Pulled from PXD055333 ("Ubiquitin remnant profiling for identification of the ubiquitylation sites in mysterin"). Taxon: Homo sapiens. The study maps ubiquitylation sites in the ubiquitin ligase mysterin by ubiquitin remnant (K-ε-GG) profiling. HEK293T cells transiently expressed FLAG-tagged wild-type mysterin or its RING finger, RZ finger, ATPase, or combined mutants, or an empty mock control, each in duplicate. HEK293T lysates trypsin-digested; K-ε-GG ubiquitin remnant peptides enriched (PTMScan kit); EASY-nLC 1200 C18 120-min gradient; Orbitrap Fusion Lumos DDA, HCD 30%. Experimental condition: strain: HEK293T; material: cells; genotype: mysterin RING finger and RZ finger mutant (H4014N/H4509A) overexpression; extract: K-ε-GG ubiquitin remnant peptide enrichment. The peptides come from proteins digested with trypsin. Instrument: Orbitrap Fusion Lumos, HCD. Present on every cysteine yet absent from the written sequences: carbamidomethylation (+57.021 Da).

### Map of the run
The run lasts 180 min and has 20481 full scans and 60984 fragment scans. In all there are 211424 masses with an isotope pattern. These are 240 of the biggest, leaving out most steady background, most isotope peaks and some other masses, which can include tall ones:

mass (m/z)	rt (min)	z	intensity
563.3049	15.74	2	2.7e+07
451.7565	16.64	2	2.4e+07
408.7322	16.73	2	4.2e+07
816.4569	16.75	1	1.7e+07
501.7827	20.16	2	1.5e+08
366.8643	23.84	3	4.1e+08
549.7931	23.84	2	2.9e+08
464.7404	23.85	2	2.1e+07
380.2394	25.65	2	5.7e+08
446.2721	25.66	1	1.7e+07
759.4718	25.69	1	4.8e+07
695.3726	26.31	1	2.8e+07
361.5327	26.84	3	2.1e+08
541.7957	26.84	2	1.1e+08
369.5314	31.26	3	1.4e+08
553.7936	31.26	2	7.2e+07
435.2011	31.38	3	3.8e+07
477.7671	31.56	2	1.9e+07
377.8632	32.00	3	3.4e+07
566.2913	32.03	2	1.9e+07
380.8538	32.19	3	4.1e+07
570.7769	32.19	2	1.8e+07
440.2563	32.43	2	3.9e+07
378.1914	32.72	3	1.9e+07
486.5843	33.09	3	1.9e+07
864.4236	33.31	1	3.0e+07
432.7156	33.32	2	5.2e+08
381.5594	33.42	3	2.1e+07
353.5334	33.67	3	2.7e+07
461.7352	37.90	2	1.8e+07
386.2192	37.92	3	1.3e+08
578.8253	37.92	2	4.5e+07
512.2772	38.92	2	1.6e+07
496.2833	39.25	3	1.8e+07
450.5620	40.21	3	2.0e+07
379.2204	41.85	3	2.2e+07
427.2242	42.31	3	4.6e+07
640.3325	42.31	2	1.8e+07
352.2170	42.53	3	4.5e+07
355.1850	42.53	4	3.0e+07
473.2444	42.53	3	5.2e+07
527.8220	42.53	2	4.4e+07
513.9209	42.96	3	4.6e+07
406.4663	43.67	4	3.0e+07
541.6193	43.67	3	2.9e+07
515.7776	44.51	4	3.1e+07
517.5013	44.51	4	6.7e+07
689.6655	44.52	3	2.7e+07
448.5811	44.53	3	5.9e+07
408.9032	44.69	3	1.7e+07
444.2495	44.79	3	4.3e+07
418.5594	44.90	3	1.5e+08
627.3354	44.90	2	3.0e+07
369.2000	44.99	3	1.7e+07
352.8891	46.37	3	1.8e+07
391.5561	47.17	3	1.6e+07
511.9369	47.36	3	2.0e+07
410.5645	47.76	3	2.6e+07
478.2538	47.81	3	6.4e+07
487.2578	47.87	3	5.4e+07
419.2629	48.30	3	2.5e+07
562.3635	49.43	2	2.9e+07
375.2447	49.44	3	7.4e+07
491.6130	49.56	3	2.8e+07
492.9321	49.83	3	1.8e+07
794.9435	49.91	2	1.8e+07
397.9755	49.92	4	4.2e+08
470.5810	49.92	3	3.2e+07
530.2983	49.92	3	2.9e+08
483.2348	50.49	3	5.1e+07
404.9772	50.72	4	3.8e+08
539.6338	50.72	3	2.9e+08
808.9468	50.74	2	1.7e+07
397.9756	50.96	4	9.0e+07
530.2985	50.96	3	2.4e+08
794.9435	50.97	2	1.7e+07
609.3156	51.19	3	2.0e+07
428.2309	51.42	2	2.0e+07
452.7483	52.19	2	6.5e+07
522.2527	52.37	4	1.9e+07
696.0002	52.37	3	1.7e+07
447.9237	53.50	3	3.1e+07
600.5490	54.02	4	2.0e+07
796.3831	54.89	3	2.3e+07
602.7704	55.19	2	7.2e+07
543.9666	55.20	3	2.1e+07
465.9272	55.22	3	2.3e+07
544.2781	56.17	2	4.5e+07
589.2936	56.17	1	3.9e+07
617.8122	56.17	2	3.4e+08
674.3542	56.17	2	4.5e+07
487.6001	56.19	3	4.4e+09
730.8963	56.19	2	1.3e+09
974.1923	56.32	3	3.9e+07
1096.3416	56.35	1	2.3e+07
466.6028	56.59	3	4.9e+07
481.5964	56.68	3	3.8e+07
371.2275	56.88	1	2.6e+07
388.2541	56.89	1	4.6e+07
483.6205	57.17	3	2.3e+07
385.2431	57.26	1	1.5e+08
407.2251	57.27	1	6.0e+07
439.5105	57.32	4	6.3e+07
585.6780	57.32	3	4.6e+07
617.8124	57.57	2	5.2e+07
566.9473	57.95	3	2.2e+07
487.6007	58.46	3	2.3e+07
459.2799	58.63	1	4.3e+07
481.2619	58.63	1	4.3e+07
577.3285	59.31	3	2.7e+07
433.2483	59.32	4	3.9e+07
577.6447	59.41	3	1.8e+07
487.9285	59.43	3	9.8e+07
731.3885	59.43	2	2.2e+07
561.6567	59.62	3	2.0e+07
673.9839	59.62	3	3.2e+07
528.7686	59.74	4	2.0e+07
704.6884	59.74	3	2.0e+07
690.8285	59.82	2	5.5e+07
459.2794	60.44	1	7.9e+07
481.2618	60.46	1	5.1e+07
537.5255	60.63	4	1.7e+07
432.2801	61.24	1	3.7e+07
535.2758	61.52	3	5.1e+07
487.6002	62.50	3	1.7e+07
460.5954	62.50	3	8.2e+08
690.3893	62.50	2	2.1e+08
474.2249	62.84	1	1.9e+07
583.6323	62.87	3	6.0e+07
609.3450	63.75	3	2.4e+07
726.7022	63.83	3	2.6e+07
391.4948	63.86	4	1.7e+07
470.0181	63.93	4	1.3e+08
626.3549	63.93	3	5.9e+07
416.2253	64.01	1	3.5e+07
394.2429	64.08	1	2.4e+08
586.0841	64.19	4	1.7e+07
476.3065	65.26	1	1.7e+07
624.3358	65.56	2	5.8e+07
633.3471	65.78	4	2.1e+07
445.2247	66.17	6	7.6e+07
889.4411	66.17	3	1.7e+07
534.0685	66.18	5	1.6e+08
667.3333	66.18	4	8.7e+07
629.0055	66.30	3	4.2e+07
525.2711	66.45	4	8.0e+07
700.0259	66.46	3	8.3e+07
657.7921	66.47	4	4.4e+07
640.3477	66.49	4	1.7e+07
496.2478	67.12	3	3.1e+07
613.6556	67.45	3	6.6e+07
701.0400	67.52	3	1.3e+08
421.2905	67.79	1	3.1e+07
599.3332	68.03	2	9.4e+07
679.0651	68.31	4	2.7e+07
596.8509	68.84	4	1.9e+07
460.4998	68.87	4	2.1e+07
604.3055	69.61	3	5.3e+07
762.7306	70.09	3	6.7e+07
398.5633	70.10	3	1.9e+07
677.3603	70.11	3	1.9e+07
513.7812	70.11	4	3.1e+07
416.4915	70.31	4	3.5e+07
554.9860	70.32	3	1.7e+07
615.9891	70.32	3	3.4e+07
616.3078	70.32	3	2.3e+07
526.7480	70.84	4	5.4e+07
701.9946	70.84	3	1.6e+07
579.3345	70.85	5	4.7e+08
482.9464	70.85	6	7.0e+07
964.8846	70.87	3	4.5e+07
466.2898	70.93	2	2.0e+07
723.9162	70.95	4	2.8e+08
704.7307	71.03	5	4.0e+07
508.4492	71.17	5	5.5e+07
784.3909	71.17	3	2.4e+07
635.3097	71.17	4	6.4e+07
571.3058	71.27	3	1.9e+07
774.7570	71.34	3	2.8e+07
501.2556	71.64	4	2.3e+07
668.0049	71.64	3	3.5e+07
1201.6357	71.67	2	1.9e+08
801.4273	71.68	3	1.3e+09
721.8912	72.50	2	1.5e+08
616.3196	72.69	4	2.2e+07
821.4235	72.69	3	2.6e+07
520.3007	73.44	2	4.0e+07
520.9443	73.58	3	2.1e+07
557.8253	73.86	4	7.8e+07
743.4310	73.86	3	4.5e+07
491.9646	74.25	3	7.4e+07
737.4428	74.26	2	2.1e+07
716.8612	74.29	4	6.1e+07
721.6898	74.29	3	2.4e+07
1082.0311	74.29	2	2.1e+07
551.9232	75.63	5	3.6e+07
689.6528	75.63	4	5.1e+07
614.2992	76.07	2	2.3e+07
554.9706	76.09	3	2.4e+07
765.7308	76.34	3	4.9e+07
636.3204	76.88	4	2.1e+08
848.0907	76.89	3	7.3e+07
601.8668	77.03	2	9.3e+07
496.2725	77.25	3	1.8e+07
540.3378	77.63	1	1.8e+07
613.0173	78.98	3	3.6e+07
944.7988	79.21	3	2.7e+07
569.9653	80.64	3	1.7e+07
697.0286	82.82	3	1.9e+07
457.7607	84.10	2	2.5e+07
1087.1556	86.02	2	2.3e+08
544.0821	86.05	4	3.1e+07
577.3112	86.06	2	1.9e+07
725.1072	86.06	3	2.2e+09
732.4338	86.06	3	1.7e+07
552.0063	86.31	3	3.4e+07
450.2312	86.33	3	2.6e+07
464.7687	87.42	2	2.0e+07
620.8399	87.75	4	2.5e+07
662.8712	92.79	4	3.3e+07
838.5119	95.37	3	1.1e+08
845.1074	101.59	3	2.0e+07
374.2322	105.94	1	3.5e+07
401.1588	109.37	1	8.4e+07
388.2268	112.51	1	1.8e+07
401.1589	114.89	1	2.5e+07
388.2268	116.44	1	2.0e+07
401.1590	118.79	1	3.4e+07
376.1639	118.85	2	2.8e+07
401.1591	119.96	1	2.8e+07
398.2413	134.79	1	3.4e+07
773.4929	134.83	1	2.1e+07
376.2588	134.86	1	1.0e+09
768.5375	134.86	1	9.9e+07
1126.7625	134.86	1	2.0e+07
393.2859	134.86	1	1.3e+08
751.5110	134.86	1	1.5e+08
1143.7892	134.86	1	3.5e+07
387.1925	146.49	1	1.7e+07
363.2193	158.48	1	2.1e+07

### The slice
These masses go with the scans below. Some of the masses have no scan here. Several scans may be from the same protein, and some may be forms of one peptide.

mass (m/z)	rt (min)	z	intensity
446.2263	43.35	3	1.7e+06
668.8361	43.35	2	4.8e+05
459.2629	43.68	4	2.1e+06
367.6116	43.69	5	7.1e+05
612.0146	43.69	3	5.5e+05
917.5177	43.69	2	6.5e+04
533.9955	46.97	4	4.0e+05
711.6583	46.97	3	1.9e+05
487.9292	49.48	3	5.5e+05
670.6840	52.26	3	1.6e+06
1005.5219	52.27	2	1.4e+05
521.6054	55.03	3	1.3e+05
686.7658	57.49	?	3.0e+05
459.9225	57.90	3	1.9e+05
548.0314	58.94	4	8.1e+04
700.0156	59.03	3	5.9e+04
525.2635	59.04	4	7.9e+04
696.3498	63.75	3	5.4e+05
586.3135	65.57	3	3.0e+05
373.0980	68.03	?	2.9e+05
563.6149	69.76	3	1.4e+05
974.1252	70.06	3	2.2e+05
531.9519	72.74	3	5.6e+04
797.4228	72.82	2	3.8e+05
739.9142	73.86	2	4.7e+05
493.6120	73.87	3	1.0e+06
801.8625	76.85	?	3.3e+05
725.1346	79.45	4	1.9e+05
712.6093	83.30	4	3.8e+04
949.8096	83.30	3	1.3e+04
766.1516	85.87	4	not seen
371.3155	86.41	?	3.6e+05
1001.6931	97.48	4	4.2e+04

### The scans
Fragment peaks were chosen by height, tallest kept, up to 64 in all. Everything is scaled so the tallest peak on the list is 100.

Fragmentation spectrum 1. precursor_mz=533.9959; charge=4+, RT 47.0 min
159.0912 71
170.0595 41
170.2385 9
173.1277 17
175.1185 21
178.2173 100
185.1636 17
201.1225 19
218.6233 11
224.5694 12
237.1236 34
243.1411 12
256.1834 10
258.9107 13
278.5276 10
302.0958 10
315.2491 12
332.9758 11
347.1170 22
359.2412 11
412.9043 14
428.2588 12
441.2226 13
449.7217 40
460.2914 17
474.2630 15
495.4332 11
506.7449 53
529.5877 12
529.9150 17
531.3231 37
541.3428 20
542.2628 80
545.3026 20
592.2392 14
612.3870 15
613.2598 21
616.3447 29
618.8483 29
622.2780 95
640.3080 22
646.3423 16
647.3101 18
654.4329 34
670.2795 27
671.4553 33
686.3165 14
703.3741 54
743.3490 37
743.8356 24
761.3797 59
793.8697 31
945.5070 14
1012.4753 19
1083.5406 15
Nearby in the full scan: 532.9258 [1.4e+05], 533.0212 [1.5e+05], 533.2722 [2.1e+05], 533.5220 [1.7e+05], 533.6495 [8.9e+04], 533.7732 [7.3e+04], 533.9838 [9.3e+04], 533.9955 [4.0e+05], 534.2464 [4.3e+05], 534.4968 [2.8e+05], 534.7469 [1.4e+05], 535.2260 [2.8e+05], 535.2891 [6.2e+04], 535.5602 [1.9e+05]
Candidates:
#1 WCTVTK(+114.04)CAGGHDDATLAR (prob. 0.99)
Marked peaks:
mz,ion
175.1185,y1
359.2412,y3
460.2914,y4
531.3231,y5
646.3423,y6
761.3797,y7
449.7217,y8++
1012.4753,y10
506.7449,y10++
542.2628,y11++
622.2780,y12++
743.3490,y13++
793.8697,y14++
529.5877,y14+++
347.1170,b2
592.2392,b15+++
173.1277,internal TV-CO
201.1225,internal TV
302.0958,internal DDA
159.0912,imm. W

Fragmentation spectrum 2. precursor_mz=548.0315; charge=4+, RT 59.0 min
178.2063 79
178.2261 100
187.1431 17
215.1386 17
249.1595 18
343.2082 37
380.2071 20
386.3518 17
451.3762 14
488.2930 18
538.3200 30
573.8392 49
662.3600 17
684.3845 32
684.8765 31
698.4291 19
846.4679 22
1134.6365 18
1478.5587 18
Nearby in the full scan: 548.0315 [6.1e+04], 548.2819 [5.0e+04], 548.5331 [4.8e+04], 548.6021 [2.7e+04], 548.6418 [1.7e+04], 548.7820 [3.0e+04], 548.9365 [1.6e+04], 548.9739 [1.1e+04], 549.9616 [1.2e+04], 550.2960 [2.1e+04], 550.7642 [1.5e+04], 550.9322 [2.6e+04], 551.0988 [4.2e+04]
Candidates:
#1 NPEAEEMK(+114.04)ATYINLKPAR (prob. 0.60)
Marked peaks:
mz,ion
343.2082,y3
698.4291,y6
538.3200,y9++
573.8392,y10++

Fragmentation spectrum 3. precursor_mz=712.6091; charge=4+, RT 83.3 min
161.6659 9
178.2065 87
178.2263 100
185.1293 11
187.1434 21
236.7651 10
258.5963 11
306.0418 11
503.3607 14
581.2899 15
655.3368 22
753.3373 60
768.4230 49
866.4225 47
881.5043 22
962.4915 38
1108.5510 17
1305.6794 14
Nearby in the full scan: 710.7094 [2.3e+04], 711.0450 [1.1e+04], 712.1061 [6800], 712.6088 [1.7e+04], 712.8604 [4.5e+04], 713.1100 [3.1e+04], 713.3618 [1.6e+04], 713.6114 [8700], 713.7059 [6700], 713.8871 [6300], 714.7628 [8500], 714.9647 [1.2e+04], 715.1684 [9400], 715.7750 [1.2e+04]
Candidates:
#1 DLKPSNLLVNENCELK(+114.04)IGDFGMAR (prob. 0.90)
Marked peaks:
mz,ion
581.2899,y5
753.3373,y7
866.4225,y8
1108.5510,y9
655.3368,b6
768.4230,b7
881.5043,b8

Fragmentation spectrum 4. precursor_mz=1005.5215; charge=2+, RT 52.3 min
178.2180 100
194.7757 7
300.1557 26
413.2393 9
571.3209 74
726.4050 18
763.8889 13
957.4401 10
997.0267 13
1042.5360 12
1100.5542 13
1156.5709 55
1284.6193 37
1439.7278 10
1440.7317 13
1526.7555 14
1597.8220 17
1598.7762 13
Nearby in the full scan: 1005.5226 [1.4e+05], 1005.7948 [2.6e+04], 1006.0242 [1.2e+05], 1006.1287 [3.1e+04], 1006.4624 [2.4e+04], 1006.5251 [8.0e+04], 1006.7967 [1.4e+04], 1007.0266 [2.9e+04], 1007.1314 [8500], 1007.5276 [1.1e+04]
Candidates:
#1 GEIIAK(+114.04)QGGGGGGGSVPGIER (prob. 0.90)
Marked peaks:
mz,ion
571.3209,y5
1042.5360,y12
1156.5709,y14
1284.6193,y15
1526.7555,y16
763.8889,y16++
1597.8220,y17
300.1557,b3
413.2393,b4
1439.7278,b16
1440.7317,b16 isotope

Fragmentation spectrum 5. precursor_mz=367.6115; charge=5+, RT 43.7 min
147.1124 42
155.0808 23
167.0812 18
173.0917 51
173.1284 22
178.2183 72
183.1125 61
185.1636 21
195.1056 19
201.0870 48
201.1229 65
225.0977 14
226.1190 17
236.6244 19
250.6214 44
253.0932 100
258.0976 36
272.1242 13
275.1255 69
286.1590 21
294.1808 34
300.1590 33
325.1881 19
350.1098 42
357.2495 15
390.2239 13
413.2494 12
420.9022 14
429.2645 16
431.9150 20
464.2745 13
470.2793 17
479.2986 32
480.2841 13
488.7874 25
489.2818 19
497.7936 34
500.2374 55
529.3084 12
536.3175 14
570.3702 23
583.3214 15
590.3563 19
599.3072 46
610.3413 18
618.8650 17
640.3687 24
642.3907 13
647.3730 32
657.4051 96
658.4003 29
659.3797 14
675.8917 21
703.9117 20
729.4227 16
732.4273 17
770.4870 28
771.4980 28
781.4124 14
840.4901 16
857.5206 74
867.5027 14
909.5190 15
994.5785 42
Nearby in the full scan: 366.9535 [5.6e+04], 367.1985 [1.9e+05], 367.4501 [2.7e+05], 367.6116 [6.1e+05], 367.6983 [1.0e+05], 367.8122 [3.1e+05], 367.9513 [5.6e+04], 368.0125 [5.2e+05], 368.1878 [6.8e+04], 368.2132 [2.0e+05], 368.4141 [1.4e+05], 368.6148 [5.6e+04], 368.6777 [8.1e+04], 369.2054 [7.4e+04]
Candidates:
#1 AAEVLNK(+114.04)HSLSGRPLK (prob. 0.99)
Marked peaks:
mz,ion
147.1124,y1
357.2495,y3
570.3702,y5
657.4051,y6
770.4870,y7
857.5206,y8
429.2645,y8++
994.5785,y9
497.7936,y9++
618.8650,y10++
732.4273,y12++
272.1242,b3
840.4901,y8-NH3
488.7874,y9-H2O++
489.2818,y9-NH3++

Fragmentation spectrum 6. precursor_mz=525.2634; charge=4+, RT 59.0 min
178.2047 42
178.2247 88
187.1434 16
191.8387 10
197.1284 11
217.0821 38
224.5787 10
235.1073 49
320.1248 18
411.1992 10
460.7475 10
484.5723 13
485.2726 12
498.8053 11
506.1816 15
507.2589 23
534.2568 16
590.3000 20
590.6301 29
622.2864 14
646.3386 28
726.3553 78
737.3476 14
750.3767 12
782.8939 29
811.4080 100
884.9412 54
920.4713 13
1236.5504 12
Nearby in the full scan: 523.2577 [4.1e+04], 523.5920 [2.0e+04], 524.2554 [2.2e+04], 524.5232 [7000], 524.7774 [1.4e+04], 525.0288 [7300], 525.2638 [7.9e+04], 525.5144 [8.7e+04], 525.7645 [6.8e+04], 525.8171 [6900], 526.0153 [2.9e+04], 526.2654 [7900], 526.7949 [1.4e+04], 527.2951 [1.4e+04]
Candidates:
#1 ITDFGLCK(+114.04)EGIKDGATMK (prob. 0.99)
Marked peaks:
mz,ion
507.2589,y5
622.2864,y6
750.3767,y7
460.7475,y9++
646.3386,y11++
726.3553,y12++
484.5723,y12+++
782.8939,y13++
811.4080,y14++
884.9412,y15++
590.3000,y15+++
534.2568,b5
197.1284,b2-H2O
187.1434,a2
217.0821,internal TD
320.1248,internal DFG
590.6301,y15+++ isotope

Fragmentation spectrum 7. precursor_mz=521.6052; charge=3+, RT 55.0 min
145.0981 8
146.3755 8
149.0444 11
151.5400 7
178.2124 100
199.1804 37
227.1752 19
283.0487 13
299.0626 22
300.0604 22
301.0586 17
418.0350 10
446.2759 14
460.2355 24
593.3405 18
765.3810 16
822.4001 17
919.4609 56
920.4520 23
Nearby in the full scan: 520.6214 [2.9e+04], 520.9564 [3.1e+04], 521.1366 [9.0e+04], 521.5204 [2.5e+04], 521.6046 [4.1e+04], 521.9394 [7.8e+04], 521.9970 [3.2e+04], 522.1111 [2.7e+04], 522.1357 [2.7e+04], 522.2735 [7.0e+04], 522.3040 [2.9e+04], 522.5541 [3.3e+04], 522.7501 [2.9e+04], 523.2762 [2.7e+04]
Candidates:
#1 ILATMNPGGDFGK(+114.04)K (prob. 0.90)
Marked peaks:
mz,ion
446.2759,y3
593.3405,y4
765.3810,y6
919.4609,y8
460.2355,y8++
227.1752,b2
199.1804,a2

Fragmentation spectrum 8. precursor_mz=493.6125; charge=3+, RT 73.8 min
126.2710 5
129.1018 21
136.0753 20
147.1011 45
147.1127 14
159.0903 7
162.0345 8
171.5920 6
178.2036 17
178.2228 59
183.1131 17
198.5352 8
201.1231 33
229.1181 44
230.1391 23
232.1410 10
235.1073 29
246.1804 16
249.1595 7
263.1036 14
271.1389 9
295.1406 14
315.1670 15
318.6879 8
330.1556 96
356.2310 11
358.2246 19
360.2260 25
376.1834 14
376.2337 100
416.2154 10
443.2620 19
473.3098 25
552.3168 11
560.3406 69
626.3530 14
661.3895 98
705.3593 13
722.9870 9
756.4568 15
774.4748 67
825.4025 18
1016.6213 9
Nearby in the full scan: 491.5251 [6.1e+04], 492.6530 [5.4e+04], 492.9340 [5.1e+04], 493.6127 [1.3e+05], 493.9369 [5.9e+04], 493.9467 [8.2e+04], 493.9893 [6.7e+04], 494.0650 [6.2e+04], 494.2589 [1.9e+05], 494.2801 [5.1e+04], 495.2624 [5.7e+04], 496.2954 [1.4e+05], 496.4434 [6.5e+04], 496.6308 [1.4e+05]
Candidates:
#1 IDFSK(+114.04)LTSLNVK (prob. 0.99)
Marked peaks:
mz,ion
147.1127,y1
246.1804,y2
360.2260,y3
473.3098,y4
560.3406,y5
661.3895,y6
774.4748,y7
1016.6213,y8
552.3168,y9++
229.1181,b2
376.1834,b3
705.3593,b5
129.1018,y1-H2O
756.4568,y7-H2O
201.1231,a2
235.1073,internal FS
263.1036,internal DF
315.1670,internal SLN
356.2310,internal K(+114.04)L
416.2154,internal TSLN
443.2620,internal SK(+114.04)L

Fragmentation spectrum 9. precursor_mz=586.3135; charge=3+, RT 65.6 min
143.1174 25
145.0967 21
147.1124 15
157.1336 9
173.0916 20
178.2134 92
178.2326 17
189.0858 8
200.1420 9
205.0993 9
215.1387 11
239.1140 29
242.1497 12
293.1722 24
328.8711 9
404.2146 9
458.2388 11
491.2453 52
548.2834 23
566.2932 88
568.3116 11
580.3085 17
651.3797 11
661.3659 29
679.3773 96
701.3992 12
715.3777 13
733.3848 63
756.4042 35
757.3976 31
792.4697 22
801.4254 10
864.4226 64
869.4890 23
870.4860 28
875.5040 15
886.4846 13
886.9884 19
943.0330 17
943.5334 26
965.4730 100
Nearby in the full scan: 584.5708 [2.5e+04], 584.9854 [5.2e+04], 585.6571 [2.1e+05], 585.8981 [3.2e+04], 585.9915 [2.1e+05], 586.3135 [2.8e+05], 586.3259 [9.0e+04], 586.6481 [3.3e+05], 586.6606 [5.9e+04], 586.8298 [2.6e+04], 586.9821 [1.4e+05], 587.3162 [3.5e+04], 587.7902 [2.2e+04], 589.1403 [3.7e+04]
Candidates:
#1 HTIVDILTMK(+114.04)SQEK (prob. 0.99)
Marked peaks:
mz,ion
147.1124,y1
404.2146,y3
491.2453,y4
733.3848,y5
864.4226,y6
965.4730,y7
239.1140,b2
566.2932,b5
679.3773,b6
715.3777,y5-H2O
801.4254,y13-H2O++
548.2834,b5-H2O
661.3659,b6-H2O
875.5040,b8-H2O
651.3797,a6
580.3085,parent-H2O+++
215.1387,internal TI
458.2388,internal K(+114.04)SQ

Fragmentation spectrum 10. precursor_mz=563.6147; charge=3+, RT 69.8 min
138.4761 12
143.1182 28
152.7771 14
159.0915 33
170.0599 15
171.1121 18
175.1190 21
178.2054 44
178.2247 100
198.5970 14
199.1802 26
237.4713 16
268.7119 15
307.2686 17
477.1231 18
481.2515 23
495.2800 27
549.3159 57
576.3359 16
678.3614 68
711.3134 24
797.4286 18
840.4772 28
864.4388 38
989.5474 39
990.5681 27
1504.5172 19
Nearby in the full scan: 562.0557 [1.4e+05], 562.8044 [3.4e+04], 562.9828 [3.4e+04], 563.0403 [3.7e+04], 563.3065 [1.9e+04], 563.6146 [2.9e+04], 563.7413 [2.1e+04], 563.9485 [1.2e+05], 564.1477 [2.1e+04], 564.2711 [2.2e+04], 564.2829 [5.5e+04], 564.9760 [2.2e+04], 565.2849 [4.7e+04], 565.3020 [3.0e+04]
Candidates:
#1 WGQK(+114.04)GGPWEFNLR (prob. 0.90)
Marked peaks:
mz,ion
175.1190,y1
549.3159,y4
678.3614,y5
864.4388,y6
481.2515,y7++
711.3134,b6-NH3
159.0915,imm. W

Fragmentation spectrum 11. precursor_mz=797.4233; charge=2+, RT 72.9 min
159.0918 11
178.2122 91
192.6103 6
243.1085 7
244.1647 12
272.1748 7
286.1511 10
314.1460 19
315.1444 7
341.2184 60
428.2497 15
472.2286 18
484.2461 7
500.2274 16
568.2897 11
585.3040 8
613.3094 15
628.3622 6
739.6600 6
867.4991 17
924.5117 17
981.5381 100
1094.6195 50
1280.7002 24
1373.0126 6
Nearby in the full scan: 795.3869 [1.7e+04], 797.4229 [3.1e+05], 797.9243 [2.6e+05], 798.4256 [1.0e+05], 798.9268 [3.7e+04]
Candidates:
#1 GGAGAWLGGPAASLSPPK (prob. 0.99)
Marked peaks:
mz,ion
244.1647,y2
341.2184,y3
428.2497,y4
628.3622,y6
867.4991,y9
924.5117,y10
981.5381,y11
1094.6195,y12
1280.7002,y13
243.1085,b4
314.1460,b5
500.2274,b6
613.3094,b7
286.1511,a5
472.2286,a6
315.1444,internal GAW
159.0918,imm. W

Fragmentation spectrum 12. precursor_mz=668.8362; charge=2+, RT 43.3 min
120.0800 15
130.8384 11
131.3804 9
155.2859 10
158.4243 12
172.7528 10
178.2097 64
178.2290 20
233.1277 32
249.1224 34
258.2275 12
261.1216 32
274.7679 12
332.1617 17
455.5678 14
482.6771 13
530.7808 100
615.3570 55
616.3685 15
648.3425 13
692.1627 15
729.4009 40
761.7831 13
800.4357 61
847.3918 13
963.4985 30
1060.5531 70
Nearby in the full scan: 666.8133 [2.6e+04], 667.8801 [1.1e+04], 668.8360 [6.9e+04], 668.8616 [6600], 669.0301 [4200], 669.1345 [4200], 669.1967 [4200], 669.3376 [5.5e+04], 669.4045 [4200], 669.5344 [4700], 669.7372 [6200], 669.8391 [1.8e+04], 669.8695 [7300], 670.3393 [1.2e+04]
Candidates:
#1 FEPYANPTK(+114.04)R (prob. 0.99)
Marked peaks:
mz,ion
615.3570,y4
729.4009,y5
800.4357,y6
963.4985,y7
1060.5531,y8
530.7808,y8++
249.1224,a2
233.1277,internal PY-CO
261.1216,internal PY
332.1617,internal PYA
120.0800,imm. F

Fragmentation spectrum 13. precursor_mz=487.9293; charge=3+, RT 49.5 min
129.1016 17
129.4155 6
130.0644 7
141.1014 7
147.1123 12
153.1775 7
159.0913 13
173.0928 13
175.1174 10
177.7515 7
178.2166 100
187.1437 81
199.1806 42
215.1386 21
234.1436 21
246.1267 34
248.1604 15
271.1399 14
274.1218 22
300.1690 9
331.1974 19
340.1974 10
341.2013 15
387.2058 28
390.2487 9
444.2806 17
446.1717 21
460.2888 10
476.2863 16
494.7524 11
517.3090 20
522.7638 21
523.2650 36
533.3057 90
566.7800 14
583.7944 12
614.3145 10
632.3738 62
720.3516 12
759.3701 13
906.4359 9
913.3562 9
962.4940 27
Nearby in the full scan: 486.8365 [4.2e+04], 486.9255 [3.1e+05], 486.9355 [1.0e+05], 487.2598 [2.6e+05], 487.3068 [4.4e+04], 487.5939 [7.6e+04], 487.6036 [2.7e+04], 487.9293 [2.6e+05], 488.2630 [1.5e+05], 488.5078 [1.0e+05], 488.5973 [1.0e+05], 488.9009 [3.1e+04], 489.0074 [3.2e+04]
Candidates:
#1 IICLGDSAVGK(+114.04)SK (prob. 0.98)
Marked peaks:
mz,ion
147.1123,y1
234.1436,y2
476.2863,y3
533.3057,y4
632.3738,y5
962.4940,y9
387.2058,b3
759.3701,b7
129.1016,y1-H2O
199.1806,a2
446.1717,internal CLGD

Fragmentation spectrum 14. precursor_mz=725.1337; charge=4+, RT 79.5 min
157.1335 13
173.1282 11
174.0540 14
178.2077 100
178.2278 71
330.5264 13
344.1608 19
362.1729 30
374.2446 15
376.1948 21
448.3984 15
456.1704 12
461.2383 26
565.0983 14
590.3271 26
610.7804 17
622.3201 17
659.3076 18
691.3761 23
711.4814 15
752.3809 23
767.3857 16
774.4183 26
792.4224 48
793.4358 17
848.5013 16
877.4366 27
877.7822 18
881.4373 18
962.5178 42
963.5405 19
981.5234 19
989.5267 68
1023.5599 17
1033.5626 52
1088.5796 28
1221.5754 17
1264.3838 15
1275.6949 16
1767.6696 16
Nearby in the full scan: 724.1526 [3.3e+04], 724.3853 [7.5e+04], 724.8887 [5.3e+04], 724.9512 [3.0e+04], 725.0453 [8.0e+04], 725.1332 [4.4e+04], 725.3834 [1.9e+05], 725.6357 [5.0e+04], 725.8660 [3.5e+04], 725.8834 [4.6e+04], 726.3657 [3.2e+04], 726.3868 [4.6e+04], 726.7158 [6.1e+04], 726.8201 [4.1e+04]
Candidates:
#1 VAIHEAMEQQTISIAK(+114.04)AGITTTLNSR (prob. 0.90)
Marked peaks:
mz,ion
376.1948,y3
590.3271,y5
691.3761,y6
792.4224,y7
962.5178,y9
1033.5626,y10
1275.6949,y11
752.3809,b7
622.3201,b16+++
774.4183,y7-H2O
1221.5754,b11-NH3
610.7804,b11-H2O++
767.3857,b14-H2O++

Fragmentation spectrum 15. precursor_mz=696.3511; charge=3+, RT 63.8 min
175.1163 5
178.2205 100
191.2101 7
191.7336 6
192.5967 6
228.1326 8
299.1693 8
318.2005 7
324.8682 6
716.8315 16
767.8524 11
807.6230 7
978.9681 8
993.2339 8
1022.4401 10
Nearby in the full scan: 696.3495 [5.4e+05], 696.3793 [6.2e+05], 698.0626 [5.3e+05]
Candidates:
#1 LNAALATPAK(+114.04)EMGMGNVER (prob. 0.90)
Marked peaks:
mz,ion
175.1163,y1
1022.4401,y9
716.8315,y12++
228.1326,b2
299.1693,b3
978.9681,y18-NH3++

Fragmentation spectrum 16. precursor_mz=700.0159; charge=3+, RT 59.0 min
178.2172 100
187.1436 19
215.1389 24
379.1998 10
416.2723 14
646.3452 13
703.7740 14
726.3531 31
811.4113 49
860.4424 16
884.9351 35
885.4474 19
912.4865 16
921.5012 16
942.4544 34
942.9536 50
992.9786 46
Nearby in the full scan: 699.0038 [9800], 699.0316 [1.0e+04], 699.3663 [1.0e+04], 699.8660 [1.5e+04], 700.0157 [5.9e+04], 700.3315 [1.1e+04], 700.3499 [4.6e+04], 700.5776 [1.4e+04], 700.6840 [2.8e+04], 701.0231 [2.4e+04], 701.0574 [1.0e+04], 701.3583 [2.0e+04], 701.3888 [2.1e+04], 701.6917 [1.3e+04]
The same neutral mass as scan 6, at another charge and at about the same time. Shared peaks include scan 6's y11++, y12++, y14++ and y15++.
Candidates:
#1 ITDFGLCK(+114.04)EGIKDGATMK (prob. 0.65)
#2 ITDFGLCKEGIK(+114.04)DGATMK (prob. 0.15)
#3 ITDFGLCKEGIKDGATMK(+114.04) (prob. 0.05)
Positional isomers that this scan does not fully resolve.
Marked peaks (best match):
mz,ion
379.1998,y3
646.3452,y11++
726.3531,y12++
811.4113,y14++
884.9351,y15++
942.4544,y16++
992.9786,y17++
215.1389,b2
187.1436,a2
942.9536,y16++ isotope

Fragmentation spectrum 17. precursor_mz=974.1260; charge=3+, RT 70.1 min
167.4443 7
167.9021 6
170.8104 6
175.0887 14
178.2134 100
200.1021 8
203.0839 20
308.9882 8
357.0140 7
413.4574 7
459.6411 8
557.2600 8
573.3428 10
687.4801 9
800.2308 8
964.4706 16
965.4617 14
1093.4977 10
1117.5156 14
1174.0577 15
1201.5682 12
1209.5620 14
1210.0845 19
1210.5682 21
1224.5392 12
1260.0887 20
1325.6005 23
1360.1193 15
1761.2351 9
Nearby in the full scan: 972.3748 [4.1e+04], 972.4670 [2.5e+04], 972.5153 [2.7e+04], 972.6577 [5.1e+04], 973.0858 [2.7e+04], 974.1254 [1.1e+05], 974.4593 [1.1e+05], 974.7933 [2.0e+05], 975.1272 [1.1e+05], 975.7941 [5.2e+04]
Candidates:
#1 AMAQTAIK(+114.04)AMHQAQTMEGCSSPMVVK (prob. 0.90)
Marked peaks:
mz,ion
573.3428,y5
964.4706,y9
1093.4977,y10
1224.5392,y11
1325.6005,y12
1117.5156,y19++
1174.0577,y20++
1209.5620,y21++
1260.0887,y22++
203.0839,b2
175.0887,a2

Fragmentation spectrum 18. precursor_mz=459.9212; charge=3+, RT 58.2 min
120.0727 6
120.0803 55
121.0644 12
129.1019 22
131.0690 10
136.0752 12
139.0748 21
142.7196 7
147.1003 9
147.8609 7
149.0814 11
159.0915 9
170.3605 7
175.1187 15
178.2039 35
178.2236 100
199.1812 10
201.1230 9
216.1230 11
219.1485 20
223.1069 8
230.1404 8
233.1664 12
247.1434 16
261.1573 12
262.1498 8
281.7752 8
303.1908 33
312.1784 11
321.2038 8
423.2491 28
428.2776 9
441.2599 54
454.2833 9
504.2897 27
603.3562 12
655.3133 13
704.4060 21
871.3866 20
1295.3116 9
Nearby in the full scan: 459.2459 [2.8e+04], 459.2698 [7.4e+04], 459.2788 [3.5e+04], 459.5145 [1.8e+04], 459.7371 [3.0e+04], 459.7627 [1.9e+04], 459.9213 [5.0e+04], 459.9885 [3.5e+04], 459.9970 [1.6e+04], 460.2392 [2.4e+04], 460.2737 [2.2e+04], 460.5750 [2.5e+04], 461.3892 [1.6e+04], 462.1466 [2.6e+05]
Candidates:
#1 IGDFGLATVK(+114.04)SR (prob. 0.90)
Marked peaks:
mz,ion
175.1187,y1
262.1498,y2
504.2897,y3
603.3562,y4
704.4060,y5
120.0803,imm. F

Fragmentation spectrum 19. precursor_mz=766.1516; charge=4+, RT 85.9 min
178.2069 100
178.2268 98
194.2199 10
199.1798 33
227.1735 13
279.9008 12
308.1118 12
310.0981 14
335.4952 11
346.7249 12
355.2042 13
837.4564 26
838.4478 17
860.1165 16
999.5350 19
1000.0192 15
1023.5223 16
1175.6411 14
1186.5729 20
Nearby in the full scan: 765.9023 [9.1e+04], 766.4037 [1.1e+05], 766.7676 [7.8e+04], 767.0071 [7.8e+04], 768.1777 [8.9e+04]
Candidates:
#1 IITFTK(+114.04)NNQFQALLQYADPVSAQHAK at M+1 (prob. 0.35)
#2 IITFTK(+114.04)NN(+0.98)QFQALLQYADPVSAQHAK (prob. 0.10)
#3 IITFTK(+114.04)N(+0.98)NQFQALLQYADPVSAQHAK (prob. 0.10)
Deamidation and a 13C precursor both add about 1 Da.
Marked peaks (best match):
mz,ion
355.2042,y3
837.4564,y8
1023.5223,y10
1186.5729,y11
227.1735,b2
199.1798,a2

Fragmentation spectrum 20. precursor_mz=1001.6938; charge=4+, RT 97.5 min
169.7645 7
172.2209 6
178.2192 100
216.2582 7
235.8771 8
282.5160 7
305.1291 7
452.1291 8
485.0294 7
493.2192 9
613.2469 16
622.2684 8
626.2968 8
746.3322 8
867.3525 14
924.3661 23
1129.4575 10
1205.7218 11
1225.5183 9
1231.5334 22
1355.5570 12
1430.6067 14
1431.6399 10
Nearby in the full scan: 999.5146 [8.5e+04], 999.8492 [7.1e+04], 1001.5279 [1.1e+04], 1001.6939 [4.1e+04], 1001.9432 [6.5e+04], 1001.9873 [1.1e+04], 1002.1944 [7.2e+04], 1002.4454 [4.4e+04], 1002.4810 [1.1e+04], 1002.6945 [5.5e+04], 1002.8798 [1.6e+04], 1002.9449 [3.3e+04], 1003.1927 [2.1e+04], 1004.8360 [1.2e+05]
Candidates:
#1 GIGMGNIGPAGMGMEGIGFGINK(+114.04)MGGMEGPFGGGMENM(+15.99)GR (prob. 0.60)
Marked peaks:
mz,ion
493.2192,y4
622.2684,y5
867.3525,y8
924.3661,y9
1225.5183,y12
613.2469,y12++
1430.6067,b16
626.2968,b7-NH3

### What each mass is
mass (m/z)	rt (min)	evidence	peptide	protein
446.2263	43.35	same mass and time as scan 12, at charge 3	FEPYANPTK(+114.04)R	HNRNPM
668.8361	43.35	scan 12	FEPYANPTK(+114.04)R	HNRNPM
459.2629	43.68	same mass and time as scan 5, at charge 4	AAEVLNK(+114.04)HSLSGRPLK	HNRNPM
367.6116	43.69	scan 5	AAEVLNK(+114.04)HSLSGRPLK	HNRNPM
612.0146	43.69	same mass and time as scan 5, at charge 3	AAEVLNK(+114.04)HSLSGRPLK	HNRNPM
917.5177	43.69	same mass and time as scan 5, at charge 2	AAEVLNK(+114.04)HSLSGRPLK	HNRNPM
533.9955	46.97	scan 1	WCTVTK(+114.04)CAGGHDDATLAR	LIG3
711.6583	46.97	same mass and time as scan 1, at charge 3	WCTVTK(+114.04)CAGGHDDATLAR	LIG3
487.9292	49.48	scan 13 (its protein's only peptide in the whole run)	IICLGDSAVGK(+114.04)SK	RABL2A (or a close relative) (rests on one peptide)
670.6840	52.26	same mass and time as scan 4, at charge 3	GEIIAK(+114.04)QGGGGGGGSVPGIER	HNRNPM
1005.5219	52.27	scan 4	GEIIAK(+114.04)QGGGGGGGSVPGIER	HNRNPM
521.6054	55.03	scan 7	ILATMNPGGDFGK(+114.04)K	MDN1
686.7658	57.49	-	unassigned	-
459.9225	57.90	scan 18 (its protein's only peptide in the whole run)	IGDFGLATVK(+114.04)SR	RAF1 (or a close relative) (rests on one peptide)
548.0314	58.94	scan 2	NPEAEEMK(+114.04)ATYINLKPAR (uncertain)	CUEDC2, if the peptide is right
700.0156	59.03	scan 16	ITDFGLCK(+114.04)EGIKDGATMK (site uncertain)	AKT1
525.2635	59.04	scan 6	ITDFGLCK(+114.04)EGIKDGATMK	AKT1
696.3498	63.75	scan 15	LNAALATPAK(+114.04)EMGMGNVER	MDN1
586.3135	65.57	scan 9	HTIVDILTMK(+114.04)SQEK	CKAP2
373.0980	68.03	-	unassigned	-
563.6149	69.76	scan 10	WGQK(+114.04)GGPWEFNLR	MDN1
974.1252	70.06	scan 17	AMAQTAIK(+114.04)AMHQAQTMEGCSSPMVVK	CELF1
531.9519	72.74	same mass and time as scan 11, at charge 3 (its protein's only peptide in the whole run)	GGAGAWLGGPAASLSPPK	SNAPC4 (rests on one peptide)
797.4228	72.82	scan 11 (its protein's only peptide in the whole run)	GGAGAWLGGPAASLSPPK	SNAPC4 (rests on one peptide)
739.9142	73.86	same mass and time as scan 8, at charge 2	IDFSK(+114.04)LTSLNVK	PTBP1 (or a close relative)
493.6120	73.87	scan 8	IDFSK(+114.04)LTSLNVK	PTBP1 (or a close relative)
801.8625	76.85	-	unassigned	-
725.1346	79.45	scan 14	VAIHEAMEQQTISIAK(+114.04)AGITTTLNSR	MCM5
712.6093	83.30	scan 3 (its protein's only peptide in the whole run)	DLKPSNLLVNENCELK(+114.04)IGDFGMAR	MAPK7 (rests on one peptide)
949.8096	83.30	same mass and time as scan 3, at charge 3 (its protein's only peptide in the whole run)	DLKPSNLLVNENCELK(+114.04)IGDFGMAR	MAPK7 (rests on one peptide)
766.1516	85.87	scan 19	IITFTK(+114.04)NNQFQALLQYADPVSAQHAK at M+1 (only a guess)	PTBP1, if the peptide is right
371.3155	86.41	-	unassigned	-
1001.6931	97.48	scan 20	GIGMGNIGPAGMGMEGIGFGINK(+114.04)MGGMEGPFGGGMENM(+15.99)GR (uncertain)	HNRNPM, if the peptide is right

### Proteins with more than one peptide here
- Scans 4, 5 and 12: 3 peptides of Heterogeneous nuclear ribonucleoprotein M (HNRNPM, P52272). These scans cover residues 61-70, 128-143 and 383-403 of its 730 residues. Scan 20 may belong here too.
- Scans 7, 10 and 15: 3 peptides of Midasin (MDN1, Q9NU22). These scans cover residues 1517-1530, 1937-1949 and 4206-4224 of its 5596 residues.